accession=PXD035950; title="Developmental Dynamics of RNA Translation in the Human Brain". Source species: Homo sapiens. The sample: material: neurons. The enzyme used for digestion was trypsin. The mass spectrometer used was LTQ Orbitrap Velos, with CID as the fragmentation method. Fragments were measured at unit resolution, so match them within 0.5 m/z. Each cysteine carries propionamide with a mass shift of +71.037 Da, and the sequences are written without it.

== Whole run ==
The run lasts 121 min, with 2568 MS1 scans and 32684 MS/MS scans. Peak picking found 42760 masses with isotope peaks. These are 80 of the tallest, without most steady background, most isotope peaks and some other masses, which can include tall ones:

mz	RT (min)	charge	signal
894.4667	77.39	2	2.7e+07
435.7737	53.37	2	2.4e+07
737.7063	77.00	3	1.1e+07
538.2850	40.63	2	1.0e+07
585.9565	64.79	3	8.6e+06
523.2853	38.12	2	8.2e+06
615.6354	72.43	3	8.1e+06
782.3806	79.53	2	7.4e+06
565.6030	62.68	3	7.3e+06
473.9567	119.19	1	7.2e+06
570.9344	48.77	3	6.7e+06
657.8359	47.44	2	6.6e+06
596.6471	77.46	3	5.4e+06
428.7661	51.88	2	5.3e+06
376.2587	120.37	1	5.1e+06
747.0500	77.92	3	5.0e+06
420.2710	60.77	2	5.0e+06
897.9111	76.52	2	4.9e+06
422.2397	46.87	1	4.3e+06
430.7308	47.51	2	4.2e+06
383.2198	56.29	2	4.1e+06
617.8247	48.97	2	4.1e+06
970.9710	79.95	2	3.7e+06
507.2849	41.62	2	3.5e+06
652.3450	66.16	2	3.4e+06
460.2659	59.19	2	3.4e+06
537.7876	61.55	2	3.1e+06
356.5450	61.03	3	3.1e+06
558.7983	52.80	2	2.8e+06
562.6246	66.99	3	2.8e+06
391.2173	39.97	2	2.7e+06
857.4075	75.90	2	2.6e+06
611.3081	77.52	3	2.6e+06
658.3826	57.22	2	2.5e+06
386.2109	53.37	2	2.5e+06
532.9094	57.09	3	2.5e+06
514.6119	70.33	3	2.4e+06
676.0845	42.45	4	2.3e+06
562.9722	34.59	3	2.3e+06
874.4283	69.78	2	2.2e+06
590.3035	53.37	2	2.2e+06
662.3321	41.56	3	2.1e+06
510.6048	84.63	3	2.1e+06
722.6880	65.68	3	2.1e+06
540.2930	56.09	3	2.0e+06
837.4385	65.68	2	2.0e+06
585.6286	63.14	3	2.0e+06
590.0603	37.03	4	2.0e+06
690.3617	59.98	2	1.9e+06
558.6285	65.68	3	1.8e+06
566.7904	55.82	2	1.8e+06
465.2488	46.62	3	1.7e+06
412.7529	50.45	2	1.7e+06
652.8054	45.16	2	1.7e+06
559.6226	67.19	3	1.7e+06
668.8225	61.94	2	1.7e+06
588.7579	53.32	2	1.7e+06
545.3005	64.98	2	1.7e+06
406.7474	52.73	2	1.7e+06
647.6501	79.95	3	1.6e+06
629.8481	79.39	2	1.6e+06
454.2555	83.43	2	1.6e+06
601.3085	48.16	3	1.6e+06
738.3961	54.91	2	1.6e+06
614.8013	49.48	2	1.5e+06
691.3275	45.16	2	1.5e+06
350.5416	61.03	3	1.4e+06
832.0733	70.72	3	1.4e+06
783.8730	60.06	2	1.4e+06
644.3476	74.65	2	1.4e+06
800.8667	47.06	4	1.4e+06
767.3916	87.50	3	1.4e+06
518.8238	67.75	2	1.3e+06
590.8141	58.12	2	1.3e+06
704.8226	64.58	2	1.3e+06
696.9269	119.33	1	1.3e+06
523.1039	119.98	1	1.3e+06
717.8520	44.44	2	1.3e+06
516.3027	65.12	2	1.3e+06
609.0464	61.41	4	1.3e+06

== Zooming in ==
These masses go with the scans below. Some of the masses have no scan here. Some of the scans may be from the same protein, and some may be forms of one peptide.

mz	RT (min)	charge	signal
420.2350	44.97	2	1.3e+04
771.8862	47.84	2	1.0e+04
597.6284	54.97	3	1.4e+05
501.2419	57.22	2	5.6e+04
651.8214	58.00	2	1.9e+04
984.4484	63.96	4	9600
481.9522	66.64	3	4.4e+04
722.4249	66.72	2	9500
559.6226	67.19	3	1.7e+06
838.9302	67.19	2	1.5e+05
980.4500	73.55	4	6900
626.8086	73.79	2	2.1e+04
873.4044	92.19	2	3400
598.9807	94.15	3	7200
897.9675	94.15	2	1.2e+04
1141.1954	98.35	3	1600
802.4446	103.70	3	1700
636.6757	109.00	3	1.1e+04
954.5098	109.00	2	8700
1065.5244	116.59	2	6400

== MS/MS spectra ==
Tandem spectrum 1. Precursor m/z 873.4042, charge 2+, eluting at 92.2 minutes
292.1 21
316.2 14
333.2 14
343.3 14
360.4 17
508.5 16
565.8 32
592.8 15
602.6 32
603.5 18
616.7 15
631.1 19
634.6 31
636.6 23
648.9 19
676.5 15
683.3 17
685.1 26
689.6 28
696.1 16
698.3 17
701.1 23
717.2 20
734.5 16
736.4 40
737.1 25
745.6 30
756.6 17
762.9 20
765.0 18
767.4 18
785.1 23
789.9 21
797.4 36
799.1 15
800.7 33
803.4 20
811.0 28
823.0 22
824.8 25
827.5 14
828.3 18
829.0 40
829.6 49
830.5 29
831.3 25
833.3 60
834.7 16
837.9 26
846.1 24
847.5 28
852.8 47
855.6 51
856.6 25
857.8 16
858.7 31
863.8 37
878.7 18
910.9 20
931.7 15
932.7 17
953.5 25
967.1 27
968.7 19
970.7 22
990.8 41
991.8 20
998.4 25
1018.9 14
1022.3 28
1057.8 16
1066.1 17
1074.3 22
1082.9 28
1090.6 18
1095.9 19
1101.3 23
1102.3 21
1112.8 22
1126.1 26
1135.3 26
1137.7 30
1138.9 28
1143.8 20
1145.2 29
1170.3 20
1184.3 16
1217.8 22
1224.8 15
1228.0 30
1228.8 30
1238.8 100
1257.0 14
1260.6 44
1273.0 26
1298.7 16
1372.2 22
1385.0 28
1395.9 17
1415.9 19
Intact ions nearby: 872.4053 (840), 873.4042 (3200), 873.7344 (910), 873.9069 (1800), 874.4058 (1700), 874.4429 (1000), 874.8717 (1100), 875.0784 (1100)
Peak labels: no ion series assigned
Putative peptide: not identified

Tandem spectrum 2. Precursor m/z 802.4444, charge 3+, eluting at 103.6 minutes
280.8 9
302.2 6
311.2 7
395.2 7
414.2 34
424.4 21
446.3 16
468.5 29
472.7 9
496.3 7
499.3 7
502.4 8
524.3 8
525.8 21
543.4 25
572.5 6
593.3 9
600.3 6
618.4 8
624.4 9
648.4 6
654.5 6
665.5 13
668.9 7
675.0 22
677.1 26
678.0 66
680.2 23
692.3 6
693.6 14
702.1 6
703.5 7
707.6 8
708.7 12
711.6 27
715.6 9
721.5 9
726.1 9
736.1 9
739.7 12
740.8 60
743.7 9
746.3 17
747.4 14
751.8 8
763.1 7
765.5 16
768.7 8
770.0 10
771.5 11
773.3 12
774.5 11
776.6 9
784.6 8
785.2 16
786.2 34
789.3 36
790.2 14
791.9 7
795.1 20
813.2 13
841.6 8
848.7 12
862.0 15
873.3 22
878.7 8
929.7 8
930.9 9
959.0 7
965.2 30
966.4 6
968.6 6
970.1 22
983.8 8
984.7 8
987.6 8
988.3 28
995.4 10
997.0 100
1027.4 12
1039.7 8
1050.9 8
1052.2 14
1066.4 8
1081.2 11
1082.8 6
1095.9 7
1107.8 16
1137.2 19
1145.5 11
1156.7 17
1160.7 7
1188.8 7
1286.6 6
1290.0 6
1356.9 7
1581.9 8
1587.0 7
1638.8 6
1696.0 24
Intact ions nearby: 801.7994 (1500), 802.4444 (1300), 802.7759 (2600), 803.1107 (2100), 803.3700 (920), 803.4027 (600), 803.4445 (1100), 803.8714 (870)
Peak labels: no ion series assigned
Putative peptide: none found

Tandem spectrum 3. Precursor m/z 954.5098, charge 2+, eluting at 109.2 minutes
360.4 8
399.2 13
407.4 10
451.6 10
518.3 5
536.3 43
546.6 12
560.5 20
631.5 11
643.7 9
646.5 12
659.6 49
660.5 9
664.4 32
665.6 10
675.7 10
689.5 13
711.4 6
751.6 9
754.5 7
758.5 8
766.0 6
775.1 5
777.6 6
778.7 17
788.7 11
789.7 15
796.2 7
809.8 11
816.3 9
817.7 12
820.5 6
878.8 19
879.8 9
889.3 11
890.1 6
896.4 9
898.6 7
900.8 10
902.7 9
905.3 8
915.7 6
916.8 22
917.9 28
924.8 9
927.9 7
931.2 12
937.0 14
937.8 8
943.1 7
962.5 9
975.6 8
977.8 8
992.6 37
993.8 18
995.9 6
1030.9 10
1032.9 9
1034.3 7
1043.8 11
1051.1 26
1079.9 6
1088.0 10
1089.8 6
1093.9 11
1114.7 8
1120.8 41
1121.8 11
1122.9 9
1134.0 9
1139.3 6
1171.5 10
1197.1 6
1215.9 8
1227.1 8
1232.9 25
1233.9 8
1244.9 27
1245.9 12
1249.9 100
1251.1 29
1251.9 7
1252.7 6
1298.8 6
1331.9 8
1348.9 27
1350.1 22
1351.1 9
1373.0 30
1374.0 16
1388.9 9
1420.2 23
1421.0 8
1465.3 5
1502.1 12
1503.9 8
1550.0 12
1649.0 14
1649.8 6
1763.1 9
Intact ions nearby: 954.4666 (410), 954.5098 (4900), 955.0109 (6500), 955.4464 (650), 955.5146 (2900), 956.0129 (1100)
Peak labels: 360.4 [b3+] | 407.4 [y3+] | 536.3 [y4+] | 560.5 [b5+] | 631.5 [a6+] | 646.5 [y5-H2O+] | 659.6 [b6+] | 660.5 [b6+ iso1] | 664.4 [y5+] | 665.6 [y5+ iso1] | 775.1 [y13++] | 777.6 [y6+] | 788.7 [b7+] | 878.8 [y7+] | 879.8 [y7+ iso1] | 898.6 [b8-H2O+] | 916.8 [b8+] | 975.6 [y8-NH3+] | 992.6 [y8+] | 993.8 [y8+ iso1] | 1114.7 [b10-NH3+] | 1120.8 [y9+] | 1121.8 [y9+ iso1] | 1244.9 [b11+] | 1245.9 [b11+ iso1] | 1249.9 [y10+] | 1251.1 [y10+ iso1] | 1331.9 [y11-NH3+] | 1348.9 [y11+] | 1350.1 [y11+ iso1] | 1373.0 [b12+] | 1374.0 [b12+ iso1] | 1420.2 [y12+] | 1421.0 [y12+ iso1] | 1502.1 [b13+] | 1649.0 [b14+]
Putative peptide: LFVEAVEQNTLQEFLK
Confidence: high
Source protein: SH3 domain-binding glutamic acid-rich-like protein 3 (SH3BGRL3, Q9H299)

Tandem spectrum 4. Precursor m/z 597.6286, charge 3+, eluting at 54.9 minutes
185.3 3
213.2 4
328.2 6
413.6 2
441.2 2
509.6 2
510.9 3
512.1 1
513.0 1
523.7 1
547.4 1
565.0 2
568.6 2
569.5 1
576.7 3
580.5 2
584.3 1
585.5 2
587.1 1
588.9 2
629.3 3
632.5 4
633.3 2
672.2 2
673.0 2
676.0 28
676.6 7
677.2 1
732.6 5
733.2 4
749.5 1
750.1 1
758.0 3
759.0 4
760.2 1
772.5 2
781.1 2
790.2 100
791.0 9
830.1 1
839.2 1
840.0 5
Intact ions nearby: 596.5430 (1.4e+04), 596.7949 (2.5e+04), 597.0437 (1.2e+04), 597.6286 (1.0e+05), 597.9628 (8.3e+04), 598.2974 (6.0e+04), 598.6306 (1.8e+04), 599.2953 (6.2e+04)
Peak labels: 213.2 [b2+] | 328.2 [b3+] | 441.2 [b4+] | 510.9 [y8++] | 632.5 [y10++] | 676.0 [y11++] | 732.6 [y12++] | 790.2 [y13++]
Putative peptide: LVDISQDNALRDEM(+15.99)R
Confidence: high
Source protein: SH3 domain-binding glutamic acid-rich-like protein 3 (SH3BGRL3, Q9H299)

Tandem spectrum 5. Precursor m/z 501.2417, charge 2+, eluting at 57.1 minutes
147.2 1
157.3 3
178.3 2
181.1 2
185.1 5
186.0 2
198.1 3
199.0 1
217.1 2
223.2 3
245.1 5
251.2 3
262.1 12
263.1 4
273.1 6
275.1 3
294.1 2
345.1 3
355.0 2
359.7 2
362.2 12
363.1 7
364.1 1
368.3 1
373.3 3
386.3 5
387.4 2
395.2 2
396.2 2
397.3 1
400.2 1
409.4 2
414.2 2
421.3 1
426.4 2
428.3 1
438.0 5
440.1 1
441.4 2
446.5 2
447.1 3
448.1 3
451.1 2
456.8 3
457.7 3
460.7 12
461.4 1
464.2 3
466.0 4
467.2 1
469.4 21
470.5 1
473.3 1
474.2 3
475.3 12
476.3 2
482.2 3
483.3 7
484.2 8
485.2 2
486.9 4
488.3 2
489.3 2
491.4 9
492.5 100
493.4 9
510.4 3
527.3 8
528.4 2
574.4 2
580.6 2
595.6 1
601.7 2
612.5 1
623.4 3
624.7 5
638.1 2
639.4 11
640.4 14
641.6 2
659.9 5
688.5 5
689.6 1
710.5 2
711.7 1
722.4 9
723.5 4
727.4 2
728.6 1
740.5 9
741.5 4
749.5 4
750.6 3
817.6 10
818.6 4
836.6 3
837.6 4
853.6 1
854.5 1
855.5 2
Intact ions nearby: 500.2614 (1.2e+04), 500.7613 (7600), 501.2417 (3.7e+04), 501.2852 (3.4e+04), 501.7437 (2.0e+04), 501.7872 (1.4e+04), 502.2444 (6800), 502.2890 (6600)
Peak labels: 245.1 [b2-NH3+] | 262.1 [b2+] | 345.1 [b3-H2O+] | 395.2 [y3+] | 474.2 [y4-H2O+] | 475.3 [y4-NH3+] | 476.3 [y4-NH3+ iso1] | 639.4 [y5+] | 722.4 [y6-H2O+] | 740.5 [y6+] | 741.5 [y6+ iso1] | 836.6 [y7-H2O+]
Putative peptide: M(+15.99)NTFPTFK
Confidence: high
Source protein: ATP synthase peripheral stalk subunit F6, mitochondrial (ATP5PF, P18859)

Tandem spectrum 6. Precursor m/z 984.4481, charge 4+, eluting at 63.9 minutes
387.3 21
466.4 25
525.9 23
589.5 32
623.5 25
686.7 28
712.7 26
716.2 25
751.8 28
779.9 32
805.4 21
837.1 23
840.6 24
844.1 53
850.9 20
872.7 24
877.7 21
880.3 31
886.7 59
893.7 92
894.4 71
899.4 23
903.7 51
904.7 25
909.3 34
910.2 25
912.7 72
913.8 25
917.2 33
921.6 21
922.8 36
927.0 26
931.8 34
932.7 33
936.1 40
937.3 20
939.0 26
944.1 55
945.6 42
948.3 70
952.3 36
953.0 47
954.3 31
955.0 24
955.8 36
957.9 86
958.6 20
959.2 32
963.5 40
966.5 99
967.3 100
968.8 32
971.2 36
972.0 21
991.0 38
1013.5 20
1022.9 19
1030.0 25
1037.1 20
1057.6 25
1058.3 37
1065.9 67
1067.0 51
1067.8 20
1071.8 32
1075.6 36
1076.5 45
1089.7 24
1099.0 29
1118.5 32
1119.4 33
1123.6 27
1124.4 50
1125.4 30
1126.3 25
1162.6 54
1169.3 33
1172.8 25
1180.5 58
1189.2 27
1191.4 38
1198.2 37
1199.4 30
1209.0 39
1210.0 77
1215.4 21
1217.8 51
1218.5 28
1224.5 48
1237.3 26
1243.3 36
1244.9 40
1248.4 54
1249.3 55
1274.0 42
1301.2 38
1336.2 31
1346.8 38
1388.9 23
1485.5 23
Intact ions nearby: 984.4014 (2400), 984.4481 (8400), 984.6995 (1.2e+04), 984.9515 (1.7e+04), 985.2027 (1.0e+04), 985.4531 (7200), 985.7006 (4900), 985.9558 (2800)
Peak labels: 466.4 [b9++] | 779.9 [b16++] | 844.1 [b17++] | 893.7 [b18++] | 939.0 [y19++] | 957.9 [b19++] | 966.5 [y10+] | 1030.0 [b21++] | 1065.9 [b22++ or b32+++] | 1075.6 [y22++] | 1123.6 [b34+++] | 1189.2 [y24++] | 1217.8 [y25++] | 1485.5 [b30++]
Putative peptide: KLAGDM(+15.99)GELALEGAEGQVEGSAPDKEAGNQPQSSDGTTSS
Confidence: fairly high
Source protein: cAMP-dependent protein kinase inhibitor gamma (PKIG, Q9Y2B9)

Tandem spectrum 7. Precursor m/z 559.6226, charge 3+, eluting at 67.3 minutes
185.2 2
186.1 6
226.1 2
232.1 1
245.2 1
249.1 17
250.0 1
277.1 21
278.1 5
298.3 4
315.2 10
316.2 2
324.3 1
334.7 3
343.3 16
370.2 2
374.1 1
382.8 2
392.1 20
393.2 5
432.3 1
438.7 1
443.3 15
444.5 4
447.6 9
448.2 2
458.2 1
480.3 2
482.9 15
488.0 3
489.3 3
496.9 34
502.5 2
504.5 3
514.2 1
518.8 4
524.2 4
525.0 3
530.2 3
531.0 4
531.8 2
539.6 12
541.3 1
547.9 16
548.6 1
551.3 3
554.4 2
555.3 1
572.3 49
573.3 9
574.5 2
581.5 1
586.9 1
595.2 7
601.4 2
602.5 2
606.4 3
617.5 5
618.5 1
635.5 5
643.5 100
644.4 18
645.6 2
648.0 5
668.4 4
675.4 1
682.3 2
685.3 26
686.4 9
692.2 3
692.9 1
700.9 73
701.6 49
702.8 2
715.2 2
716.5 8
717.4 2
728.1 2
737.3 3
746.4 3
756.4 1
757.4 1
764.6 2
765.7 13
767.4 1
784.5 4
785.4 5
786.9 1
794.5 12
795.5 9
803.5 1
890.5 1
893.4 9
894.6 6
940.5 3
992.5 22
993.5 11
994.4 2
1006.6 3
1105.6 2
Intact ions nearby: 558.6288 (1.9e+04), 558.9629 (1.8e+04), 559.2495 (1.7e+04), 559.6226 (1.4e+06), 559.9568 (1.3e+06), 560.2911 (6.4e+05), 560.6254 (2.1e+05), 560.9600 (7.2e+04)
Peak labels: 249.1 [a2+] | 277.1 [b2+] | 315.2 [y3+] | 343.3 [y6++] | 382.8 [b6++] | 392.1 [b3+] | 393.2 [b3+ iso1] | 443.3 [y4+] | 444.5 [y4+ iso1] | 447.6 [b7++] | 489.3 [b4+] | 496.9 [b8++] | 531.0 [y9++] | 572.3 [y5+] | 573.3 [y5+ iso1] | 643.5 [y11++] | 668.4 [y6-NH3+] | 685.3 [y6+] | 686.4 [y6+ iso1] | 700.9 [y12++] | 746.4 [b6-H2O+] | 765.7 [y13++] | 784.5 [y7+] | 794.5 [b13++] | 893.4 [b7+] | 894.6 [b7+ iso1] | 992.5 [b8+] | 993.5 [b8+ iso1]
Putative peptide: FEDPKFEVIEKPQA
Confidence: high
Source protein: ATP synthase peripheral stalk subunit F6, mitochondrial (ATP5PF, P18859)

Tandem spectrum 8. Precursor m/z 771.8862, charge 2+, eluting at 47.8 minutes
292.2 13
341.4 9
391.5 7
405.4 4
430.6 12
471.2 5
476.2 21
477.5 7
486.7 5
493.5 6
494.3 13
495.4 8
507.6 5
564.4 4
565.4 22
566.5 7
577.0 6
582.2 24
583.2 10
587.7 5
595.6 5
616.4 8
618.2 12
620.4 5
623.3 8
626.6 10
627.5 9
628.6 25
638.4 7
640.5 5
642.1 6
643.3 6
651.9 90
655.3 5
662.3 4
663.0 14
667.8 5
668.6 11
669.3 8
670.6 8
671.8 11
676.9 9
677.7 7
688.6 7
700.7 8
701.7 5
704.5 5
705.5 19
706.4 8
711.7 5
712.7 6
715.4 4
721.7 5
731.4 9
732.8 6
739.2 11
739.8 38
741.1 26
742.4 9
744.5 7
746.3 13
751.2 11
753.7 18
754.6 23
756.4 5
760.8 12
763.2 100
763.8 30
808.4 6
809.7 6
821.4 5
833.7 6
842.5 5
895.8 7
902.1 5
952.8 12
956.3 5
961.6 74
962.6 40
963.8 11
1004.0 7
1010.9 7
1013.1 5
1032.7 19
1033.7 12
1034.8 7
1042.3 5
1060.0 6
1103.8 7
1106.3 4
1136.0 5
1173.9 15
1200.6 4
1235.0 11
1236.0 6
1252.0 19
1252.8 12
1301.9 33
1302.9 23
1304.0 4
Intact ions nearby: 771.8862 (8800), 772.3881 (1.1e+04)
Peak labels: 292.2 [y3+] | 391.5 [y4+] | 493.5 [b5-H2O+] | 494.3 [b5-NH3+] | 564.4 [b6-H2O+] | 565.4 [b6-NH3+] | 566.5 [b6-NH3+ iso1] | 626.6 [b12++] | 763.2 [precursor-H2O++] | 961.6 [y9+] | 962.6 [y9+ iso1] | 1032.7 [y10+] | 1033.7 [y10+ iso1] | 1103.8 [y11+] | 1252.0 [b12+] | 1252.8 [b12+ iso1] | 1301.9 [y13+] | 1302.9 [y13+ iso1]
Putative peptide: QLPTAAPDKTEVTGD
Confidence: high
Source protein: cAMP-regulated phosphoprotein 19 (ARPP19, P56211)

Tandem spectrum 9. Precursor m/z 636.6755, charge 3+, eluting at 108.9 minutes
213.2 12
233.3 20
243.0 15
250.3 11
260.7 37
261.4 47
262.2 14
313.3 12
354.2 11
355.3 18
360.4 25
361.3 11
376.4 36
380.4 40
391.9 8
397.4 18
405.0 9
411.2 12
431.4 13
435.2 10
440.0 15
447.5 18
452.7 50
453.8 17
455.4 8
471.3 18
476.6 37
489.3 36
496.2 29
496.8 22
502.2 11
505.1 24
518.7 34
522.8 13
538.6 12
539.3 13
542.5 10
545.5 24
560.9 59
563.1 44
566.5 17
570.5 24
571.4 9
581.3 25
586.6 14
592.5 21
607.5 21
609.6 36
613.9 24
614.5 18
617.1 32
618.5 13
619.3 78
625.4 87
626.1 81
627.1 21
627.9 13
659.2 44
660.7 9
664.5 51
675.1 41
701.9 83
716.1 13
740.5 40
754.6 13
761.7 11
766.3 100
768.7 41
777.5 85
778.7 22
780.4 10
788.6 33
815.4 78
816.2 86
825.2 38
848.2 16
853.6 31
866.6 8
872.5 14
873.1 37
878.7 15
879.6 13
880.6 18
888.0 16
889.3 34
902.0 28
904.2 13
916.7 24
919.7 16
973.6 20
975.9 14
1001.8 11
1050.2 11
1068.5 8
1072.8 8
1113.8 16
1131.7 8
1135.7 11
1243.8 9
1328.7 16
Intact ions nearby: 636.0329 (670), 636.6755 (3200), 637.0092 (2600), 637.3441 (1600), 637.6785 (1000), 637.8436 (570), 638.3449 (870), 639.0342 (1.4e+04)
Same neutral mass as scan 3, at another charge and at about the same time. The peaks in common include that scan's b3+, b6+, b7+, b8+, y5+, y6+ and y7+.
Peak labels: 233.3 [a2+] | 261.4 [b2+] | 360.4 [b3+] | 440.0 [y7++] | 471.3 [b4-H2O+] | 489.3 [b4+] | 496.8 [y8++] | 560.9 [y9++] | 566.5 [b10++] | 625.4 [y10++] | 659.2 [b6+] | 664.5 [y5+] | 675.1 [y11++] | 777.5 [y6+] | 778.7 [y6+ iso1] | 788.6 [b7+] | 825.2 [b14++] | 878.7 [y7+] | 916.7 [b8+] | 1131.7 [b10+]
Putative peptide: LFVEAVEQNTLQEFLK
Confidence: high
Source protein: SH3 domain-binding glutamic acid-rich-like protein 3 (SH3BGRL3, Q9H299)

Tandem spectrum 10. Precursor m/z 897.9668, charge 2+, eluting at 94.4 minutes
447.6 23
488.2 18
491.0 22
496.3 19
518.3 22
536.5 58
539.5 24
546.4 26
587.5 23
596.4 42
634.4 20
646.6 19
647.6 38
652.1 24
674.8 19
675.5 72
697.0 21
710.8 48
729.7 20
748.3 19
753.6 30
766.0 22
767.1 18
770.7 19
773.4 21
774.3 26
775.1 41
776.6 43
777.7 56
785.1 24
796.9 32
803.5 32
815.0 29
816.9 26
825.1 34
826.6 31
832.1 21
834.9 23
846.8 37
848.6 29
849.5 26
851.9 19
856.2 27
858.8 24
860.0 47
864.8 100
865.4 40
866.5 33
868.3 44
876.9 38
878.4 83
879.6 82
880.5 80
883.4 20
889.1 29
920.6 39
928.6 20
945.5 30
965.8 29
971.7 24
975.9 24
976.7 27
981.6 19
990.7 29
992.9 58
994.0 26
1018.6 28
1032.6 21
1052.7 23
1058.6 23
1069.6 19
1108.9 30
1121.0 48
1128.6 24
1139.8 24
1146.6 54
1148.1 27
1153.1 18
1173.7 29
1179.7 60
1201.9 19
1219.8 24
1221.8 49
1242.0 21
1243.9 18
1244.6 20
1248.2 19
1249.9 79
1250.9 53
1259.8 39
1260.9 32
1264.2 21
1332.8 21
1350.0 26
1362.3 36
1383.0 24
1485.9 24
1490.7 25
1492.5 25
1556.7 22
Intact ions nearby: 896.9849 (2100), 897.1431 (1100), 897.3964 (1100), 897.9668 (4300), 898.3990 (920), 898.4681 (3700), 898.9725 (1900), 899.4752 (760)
Relative to scan 9, this peptide measures about 113.09 Da lighter. Recurring here: that scan's y6+. Shifted by that mass: that scan's b6+ to 546.4 (b5+ here), b7+ to 675.5 (b6+ here), b8+ to 803.5 (b7+ here).
Peak labels: 447.6 [b4+] | 536.5 [y4+] | 546.4 [b5+] | 646.6 [y5-H2O+] | 647.6 [a6+ or y5-NH3+] | 675.5 [b6+] | 710.8 [y12++] | 775.1 [y13++] | 777.7 [y6+] | 803.5 [b7+] | 889.1 [precursor-H2O++] | 990.7 [a9+] | 992.9 [y8+] | 994.0 [y8+ iso1] | 1121.0 [y9+] | 1249.9 [y10+] | 1250.9 [y10+ iso1] | 1259.8 [b11+] | 1260.9 [b11+ iso1]
Putative peptide: FVEAVEQNTLQEFLK
Confidence: high
Source protein: SH3 domain-binding glutamic acid-rich-like protein 3 (SH3BGRL3, Q9H299)

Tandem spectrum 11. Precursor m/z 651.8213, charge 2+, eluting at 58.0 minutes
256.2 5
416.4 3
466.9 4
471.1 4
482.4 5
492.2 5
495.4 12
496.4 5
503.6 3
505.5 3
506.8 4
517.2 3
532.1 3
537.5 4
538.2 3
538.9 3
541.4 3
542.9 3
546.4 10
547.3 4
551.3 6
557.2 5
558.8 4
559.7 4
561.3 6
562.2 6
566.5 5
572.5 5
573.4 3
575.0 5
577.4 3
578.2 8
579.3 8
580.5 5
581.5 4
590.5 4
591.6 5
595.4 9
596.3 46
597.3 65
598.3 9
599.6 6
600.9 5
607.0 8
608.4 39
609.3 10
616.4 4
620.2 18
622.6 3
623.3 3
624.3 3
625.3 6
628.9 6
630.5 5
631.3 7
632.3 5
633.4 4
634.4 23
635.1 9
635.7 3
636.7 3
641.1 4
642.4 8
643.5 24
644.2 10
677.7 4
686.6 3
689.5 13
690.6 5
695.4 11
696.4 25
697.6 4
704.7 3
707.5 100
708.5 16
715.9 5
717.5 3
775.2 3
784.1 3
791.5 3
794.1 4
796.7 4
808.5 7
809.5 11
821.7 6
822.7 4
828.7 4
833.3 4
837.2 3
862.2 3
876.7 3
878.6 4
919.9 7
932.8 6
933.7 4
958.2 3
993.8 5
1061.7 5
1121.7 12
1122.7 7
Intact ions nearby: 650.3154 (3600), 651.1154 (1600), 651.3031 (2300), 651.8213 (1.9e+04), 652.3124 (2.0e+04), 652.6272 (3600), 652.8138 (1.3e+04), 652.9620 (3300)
Peak labels: 482.4 [y4+] | 495.4 [b5+] | 496.4 [b5+ iso1] | 578.2 [y5-H2O+] | 590.5 [b6-H2O+] | 596.3 [y5+] | 608.4 [b6+] | 609.3 [b6+ iso1] | 689.5 [b7-H2O+] | 690.6 [b7-H2O+ iso1] | 695.4 [y6+] | 707.5 [b7+] | 708.5 [b7+ iso1] | 808.5 [y7+] | 878.6 [b9+] | 1121.7 [b11+] | 1122.7 [b11+ iso1]
Putative peptide: ATPPQIVNGDQY
Confidence: high
Source protein: SH3 domain-binding glutamic acid-rich-like protein 3 (SH3BGRL3, Q9H299)

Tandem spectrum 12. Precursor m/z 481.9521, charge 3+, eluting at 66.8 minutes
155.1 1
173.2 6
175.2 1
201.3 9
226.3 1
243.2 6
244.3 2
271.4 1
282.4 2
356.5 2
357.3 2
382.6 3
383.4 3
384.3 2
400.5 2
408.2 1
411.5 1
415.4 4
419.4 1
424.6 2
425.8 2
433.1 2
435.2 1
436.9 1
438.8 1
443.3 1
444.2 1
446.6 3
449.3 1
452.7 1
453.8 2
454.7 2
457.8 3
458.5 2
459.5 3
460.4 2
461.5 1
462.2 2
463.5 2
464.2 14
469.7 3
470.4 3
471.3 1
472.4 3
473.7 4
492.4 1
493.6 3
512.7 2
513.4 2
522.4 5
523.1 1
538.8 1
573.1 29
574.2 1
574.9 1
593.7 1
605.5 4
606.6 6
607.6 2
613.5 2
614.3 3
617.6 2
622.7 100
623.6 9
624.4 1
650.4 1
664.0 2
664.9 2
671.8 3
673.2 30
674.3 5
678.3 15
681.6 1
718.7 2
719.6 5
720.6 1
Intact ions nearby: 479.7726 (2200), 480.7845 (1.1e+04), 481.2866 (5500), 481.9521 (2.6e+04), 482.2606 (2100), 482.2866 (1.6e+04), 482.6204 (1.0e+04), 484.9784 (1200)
Peak labels: 201.3 [b2+] | 243.2 [y2-NH3+] | 457.8 [y8++] | 522.4 [y9++] | 573.1 [y10++] | 622.7 [y11++] | 673.2 [y12++]
Putative peptide: VTVTEDKINALIK
Confidence: high
Source protein: Large ribosomal subunit protein P1 (RPLP1, P05386)

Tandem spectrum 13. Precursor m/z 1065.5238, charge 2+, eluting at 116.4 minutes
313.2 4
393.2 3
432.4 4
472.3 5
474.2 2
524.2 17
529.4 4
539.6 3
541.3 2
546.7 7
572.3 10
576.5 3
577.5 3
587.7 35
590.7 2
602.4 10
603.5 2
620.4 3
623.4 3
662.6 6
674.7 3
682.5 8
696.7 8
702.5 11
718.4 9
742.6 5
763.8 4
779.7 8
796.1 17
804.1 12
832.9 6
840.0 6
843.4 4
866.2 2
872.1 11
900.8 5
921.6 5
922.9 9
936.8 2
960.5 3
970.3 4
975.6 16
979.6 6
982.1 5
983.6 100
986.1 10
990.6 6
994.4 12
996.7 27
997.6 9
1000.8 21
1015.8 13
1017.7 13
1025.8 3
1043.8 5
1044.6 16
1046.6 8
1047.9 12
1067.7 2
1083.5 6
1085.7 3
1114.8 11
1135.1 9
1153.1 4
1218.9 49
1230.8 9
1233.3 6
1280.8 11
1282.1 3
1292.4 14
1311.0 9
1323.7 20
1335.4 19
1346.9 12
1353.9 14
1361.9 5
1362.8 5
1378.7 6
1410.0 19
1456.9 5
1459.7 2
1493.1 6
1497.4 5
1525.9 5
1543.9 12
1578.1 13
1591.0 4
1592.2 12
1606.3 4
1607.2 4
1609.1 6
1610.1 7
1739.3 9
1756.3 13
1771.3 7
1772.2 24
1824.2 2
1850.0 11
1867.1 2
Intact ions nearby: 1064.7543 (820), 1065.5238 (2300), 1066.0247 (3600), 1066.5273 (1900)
Peak labels: 393.2 [y3+] | 474.2 [b5+] | 587.7 [b6+] | 979.6 [y8+] | 1280.8 [b12+] | 1456.9 [y12+] | 1543.9 [y13+]
Putative peptide: LFVGGLSFDTNEQSLEQVF
Confidence: very low
Source protein: Cold-inducible RNA-binding protein (CIRBP, Q14011), if the peptide is right

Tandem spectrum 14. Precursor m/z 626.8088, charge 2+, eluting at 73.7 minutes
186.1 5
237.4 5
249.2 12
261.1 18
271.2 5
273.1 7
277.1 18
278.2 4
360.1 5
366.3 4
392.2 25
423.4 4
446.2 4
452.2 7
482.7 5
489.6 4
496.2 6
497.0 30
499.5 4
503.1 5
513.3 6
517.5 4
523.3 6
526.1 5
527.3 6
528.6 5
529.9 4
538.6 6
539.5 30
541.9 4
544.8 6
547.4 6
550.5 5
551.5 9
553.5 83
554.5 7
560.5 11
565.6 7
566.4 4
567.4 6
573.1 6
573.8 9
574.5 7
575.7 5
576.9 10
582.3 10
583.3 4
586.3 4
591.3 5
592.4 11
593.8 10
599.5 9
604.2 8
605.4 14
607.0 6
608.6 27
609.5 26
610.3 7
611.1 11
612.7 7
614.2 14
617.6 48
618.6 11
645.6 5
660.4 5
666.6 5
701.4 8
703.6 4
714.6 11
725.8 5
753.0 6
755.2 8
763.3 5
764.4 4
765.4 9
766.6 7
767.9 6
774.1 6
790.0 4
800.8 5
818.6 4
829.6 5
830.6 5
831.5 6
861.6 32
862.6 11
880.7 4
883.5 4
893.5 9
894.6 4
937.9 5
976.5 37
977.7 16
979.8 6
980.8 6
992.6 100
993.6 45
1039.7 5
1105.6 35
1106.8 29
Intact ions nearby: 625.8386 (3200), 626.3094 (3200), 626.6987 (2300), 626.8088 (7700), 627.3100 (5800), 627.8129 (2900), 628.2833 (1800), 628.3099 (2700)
Relative to scan 7, the neutral mass is about 424.24 Da lighter. The peaks in common include that scan's b2+, b3+, b7+, b8+ and b8++. Moved by the same mass: scan 7's y6+ to 261.1 (y2+ here).
Peak labels: 249.2 [a2+] | 261.1 [y2+] | 277.1 [b2+] | 392.2 [b3+] | 497.0 [b8++] | 553.5 [y9++ or b9++] | 617.6 [precursor-H2O++] | 861.6 [y7+] | 862.6 [y7+ iso1] | 893.5 [b7+] | 894.6 [b7+ iso1] | 976.5 [y8+] | 992.6 [b8+] | 993.6 [b8+ iso1] | 1105.6 [y9+] | 1106.8 [y9+ iso1]
Putative peptide: FEDPKFEVIE
Confidence: high
Source protein: ATP synthase peripheral stalk subunit F6, mitochondrial (ATP5PF, P18859)

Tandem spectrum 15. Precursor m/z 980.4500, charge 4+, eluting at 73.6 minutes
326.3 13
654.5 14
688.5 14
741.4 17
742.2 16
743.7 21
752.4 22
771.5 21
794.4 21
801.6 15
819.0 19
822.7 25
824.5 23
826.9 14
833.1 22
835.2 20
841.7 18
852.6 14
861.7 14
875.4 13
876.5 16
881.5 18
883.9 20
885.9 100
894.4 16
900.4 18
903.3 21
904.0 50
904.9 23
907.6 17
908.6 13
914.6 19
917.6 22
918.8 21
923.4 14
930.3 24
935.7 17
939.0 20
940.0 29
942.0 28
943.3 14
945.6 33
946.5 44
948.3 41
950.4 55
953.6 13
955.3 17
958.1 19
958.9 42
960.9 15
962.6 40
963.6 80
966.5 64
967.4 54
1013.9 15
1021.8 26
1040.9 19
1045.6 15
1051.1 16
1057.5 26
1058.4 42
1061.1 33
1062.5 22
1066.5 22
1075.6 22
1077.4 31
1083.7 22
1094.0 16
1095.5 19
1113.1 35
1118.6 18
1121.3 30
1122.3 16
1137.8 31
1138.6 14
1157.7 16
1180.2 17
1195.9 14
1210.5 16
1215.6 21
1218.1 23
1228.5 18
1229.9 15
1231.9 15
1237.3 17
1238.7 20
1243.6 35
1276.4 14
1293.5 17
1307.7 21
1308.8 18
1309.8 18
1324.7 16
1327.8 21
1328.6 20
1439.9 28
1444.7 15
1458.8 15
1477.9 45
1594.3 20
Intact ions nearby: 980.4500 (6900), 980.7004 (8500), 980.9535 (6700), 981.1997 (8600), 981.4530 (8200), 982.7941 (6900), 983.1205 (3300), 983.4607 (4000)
Against scan 6, this peptide measures about 15.99 Da lighter. Recurring here: that scan's y10+, y19++ and y22++. Shifted by that mass, divided by the ion's charge: that scan's b19++ to 950.4.
Peak labels: 741.4 [y8+] | 885.9 [b18++ or b27+++] | 939.0 [y19++] | 950.4 [b19++] | 966.5 [y10+] | 1057.5 [b22++] | 1075.6 [y22++] | 1210.5 [b12-H2O+] | 1228.5 [b12+] | 1327.8 [b27++]
Putative peptide: KLAGDMGELALEGAEGQVEGSAPDKEAGNQPQSSDGTTSS
Confidence: fairly high
Source protein: cAMP-dependent protein kinase inhibitor gamma (PKIG, Q9Y2B9)

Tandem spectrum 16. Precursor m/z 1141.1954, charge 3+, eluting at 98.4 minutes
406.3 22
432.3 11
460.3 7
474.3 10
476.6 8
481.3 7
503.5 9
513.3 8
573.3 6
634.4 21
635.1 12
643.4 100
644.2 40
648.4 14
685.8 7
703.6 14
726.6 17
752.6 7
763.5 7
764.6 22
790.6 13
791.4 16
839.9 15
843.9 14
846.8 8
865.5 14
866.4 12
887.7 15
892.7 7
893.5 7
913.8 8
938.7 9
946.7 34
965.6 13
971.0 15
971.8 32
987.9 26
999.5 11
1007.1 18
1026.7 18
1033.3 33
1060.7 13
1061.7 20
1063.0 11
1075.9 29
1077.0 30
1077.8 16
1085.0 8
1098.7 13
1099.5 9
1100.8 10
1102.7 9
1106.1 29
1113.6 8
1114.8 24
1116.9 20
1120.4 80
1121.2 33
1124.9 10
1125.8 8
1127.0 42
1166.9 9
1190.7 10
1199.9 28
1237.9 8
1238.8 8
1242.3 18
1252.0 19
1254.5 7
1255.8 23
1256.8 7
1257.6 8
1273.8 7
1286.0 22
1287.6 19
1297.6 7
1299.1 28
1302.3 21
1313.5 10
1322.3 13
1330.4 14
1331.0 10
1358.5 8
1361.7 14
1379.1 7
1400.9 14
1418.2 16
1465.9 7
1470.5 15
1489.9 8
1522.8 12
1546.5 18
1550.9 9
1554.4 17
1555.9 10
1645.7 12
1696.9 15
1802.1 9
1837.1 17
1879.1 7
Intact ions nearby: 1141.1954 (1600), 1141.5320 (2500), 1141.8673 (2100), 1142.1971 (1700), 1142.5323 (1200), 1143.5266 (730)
Peak labels: 406.3 [b3+] | 643.4 [y11++] | 648.4 [b6+] | 946.7 [b16++] | 1060.7 [y9+] | 1075.9 [y18++] | 1199.9 [y20++] | 1254.5 [b11-H2O+] | 1330.4 [y22++] | 1400.9 [y12+] | 1470.5 [b13+] | 1554.4 [b26++]
Putative peptide: (-17.03)-QM(+15.99)FGNADM(+15.99)NTFPTFKFEDPKFEVIEKPQA
Confidence: high
Source protein: ATP synthase peripheral stalk subunit F6, mitochondrial (ATP5PF, P18859)

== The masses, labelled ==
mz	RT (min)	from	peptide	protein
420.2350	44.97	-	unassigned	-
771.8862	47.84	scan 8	QLPTAAPDKTEVTGD	ARPP19
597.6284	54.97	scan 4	LVDISQDNALRDEM(+15.99)R	SH3BGRL3
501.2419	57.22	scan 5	M(+15.99)NTFPTFK	ATP5PF
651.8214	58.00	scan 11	ATPPQIVNGDQY	SH3BGRL3
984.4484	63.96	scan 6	KLAGDM(+15.99)GELALEGAEGQVEGSAPDKEAGNQPQSSDGTTSS	PKIG
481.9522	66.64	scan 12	VTVTEDKINALIK	RPLP1
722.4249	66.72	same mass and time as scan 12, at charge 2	VTVTEDKINALIK	RPLP1
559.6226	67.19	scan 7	FEDPKFEVIEKPQA	ATP5PF
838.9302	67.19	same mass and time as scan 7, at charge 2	FEDPKFEVIEKPQA	ATP5PF
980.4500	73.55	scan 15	KLAGDMGELALEGAEGQVEGSAPDKEAGNQPQSSDGTTSS	PKIG
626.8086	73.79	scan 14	FEDPKFEVIE	ATP5PF
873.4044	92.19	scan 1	unassigned	-
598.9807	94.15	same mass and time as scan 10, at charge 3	FVEAVEQNTLQEFLK	SH3BGRL3
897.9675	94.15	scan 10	FVEAVEQNTLQEFLK	SH3BGRL3
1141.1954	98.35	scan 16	(-17.03)-QM(+15.99)FGNADM(+15.99)NTFPTFKFEDPKFEVIEKPQA	ATP5PF
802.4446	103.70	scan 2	unassigned	-
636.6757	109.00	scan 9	LFVEAVEQNTLQEFLK	SH3BGRL3
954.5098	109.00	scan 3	LFVEAVEQNTLQEFLK	SH3BGRL3
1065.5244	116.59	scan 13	LFVGGLSFDTNEQSLEQVF (only a guess)	CIRBP, if the peptide is right

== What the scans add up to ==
- Scans 3, 4, 9, 10 and 11: 4 peptides of SH3 domain-binding glutamic acid-rich-like protein 3 (SH3BGRL3, Q9H299). These scans cover residues 37-51, 59-70 and 76-91 of its 93 residues.
- Scans 5, 7, 14 and 16: 4 peptides of ATP synthase peripheral stalk subunit F6, mitochondrial (ATP5PF, P18859). These scans cover residues 80-108 of its 108 residues.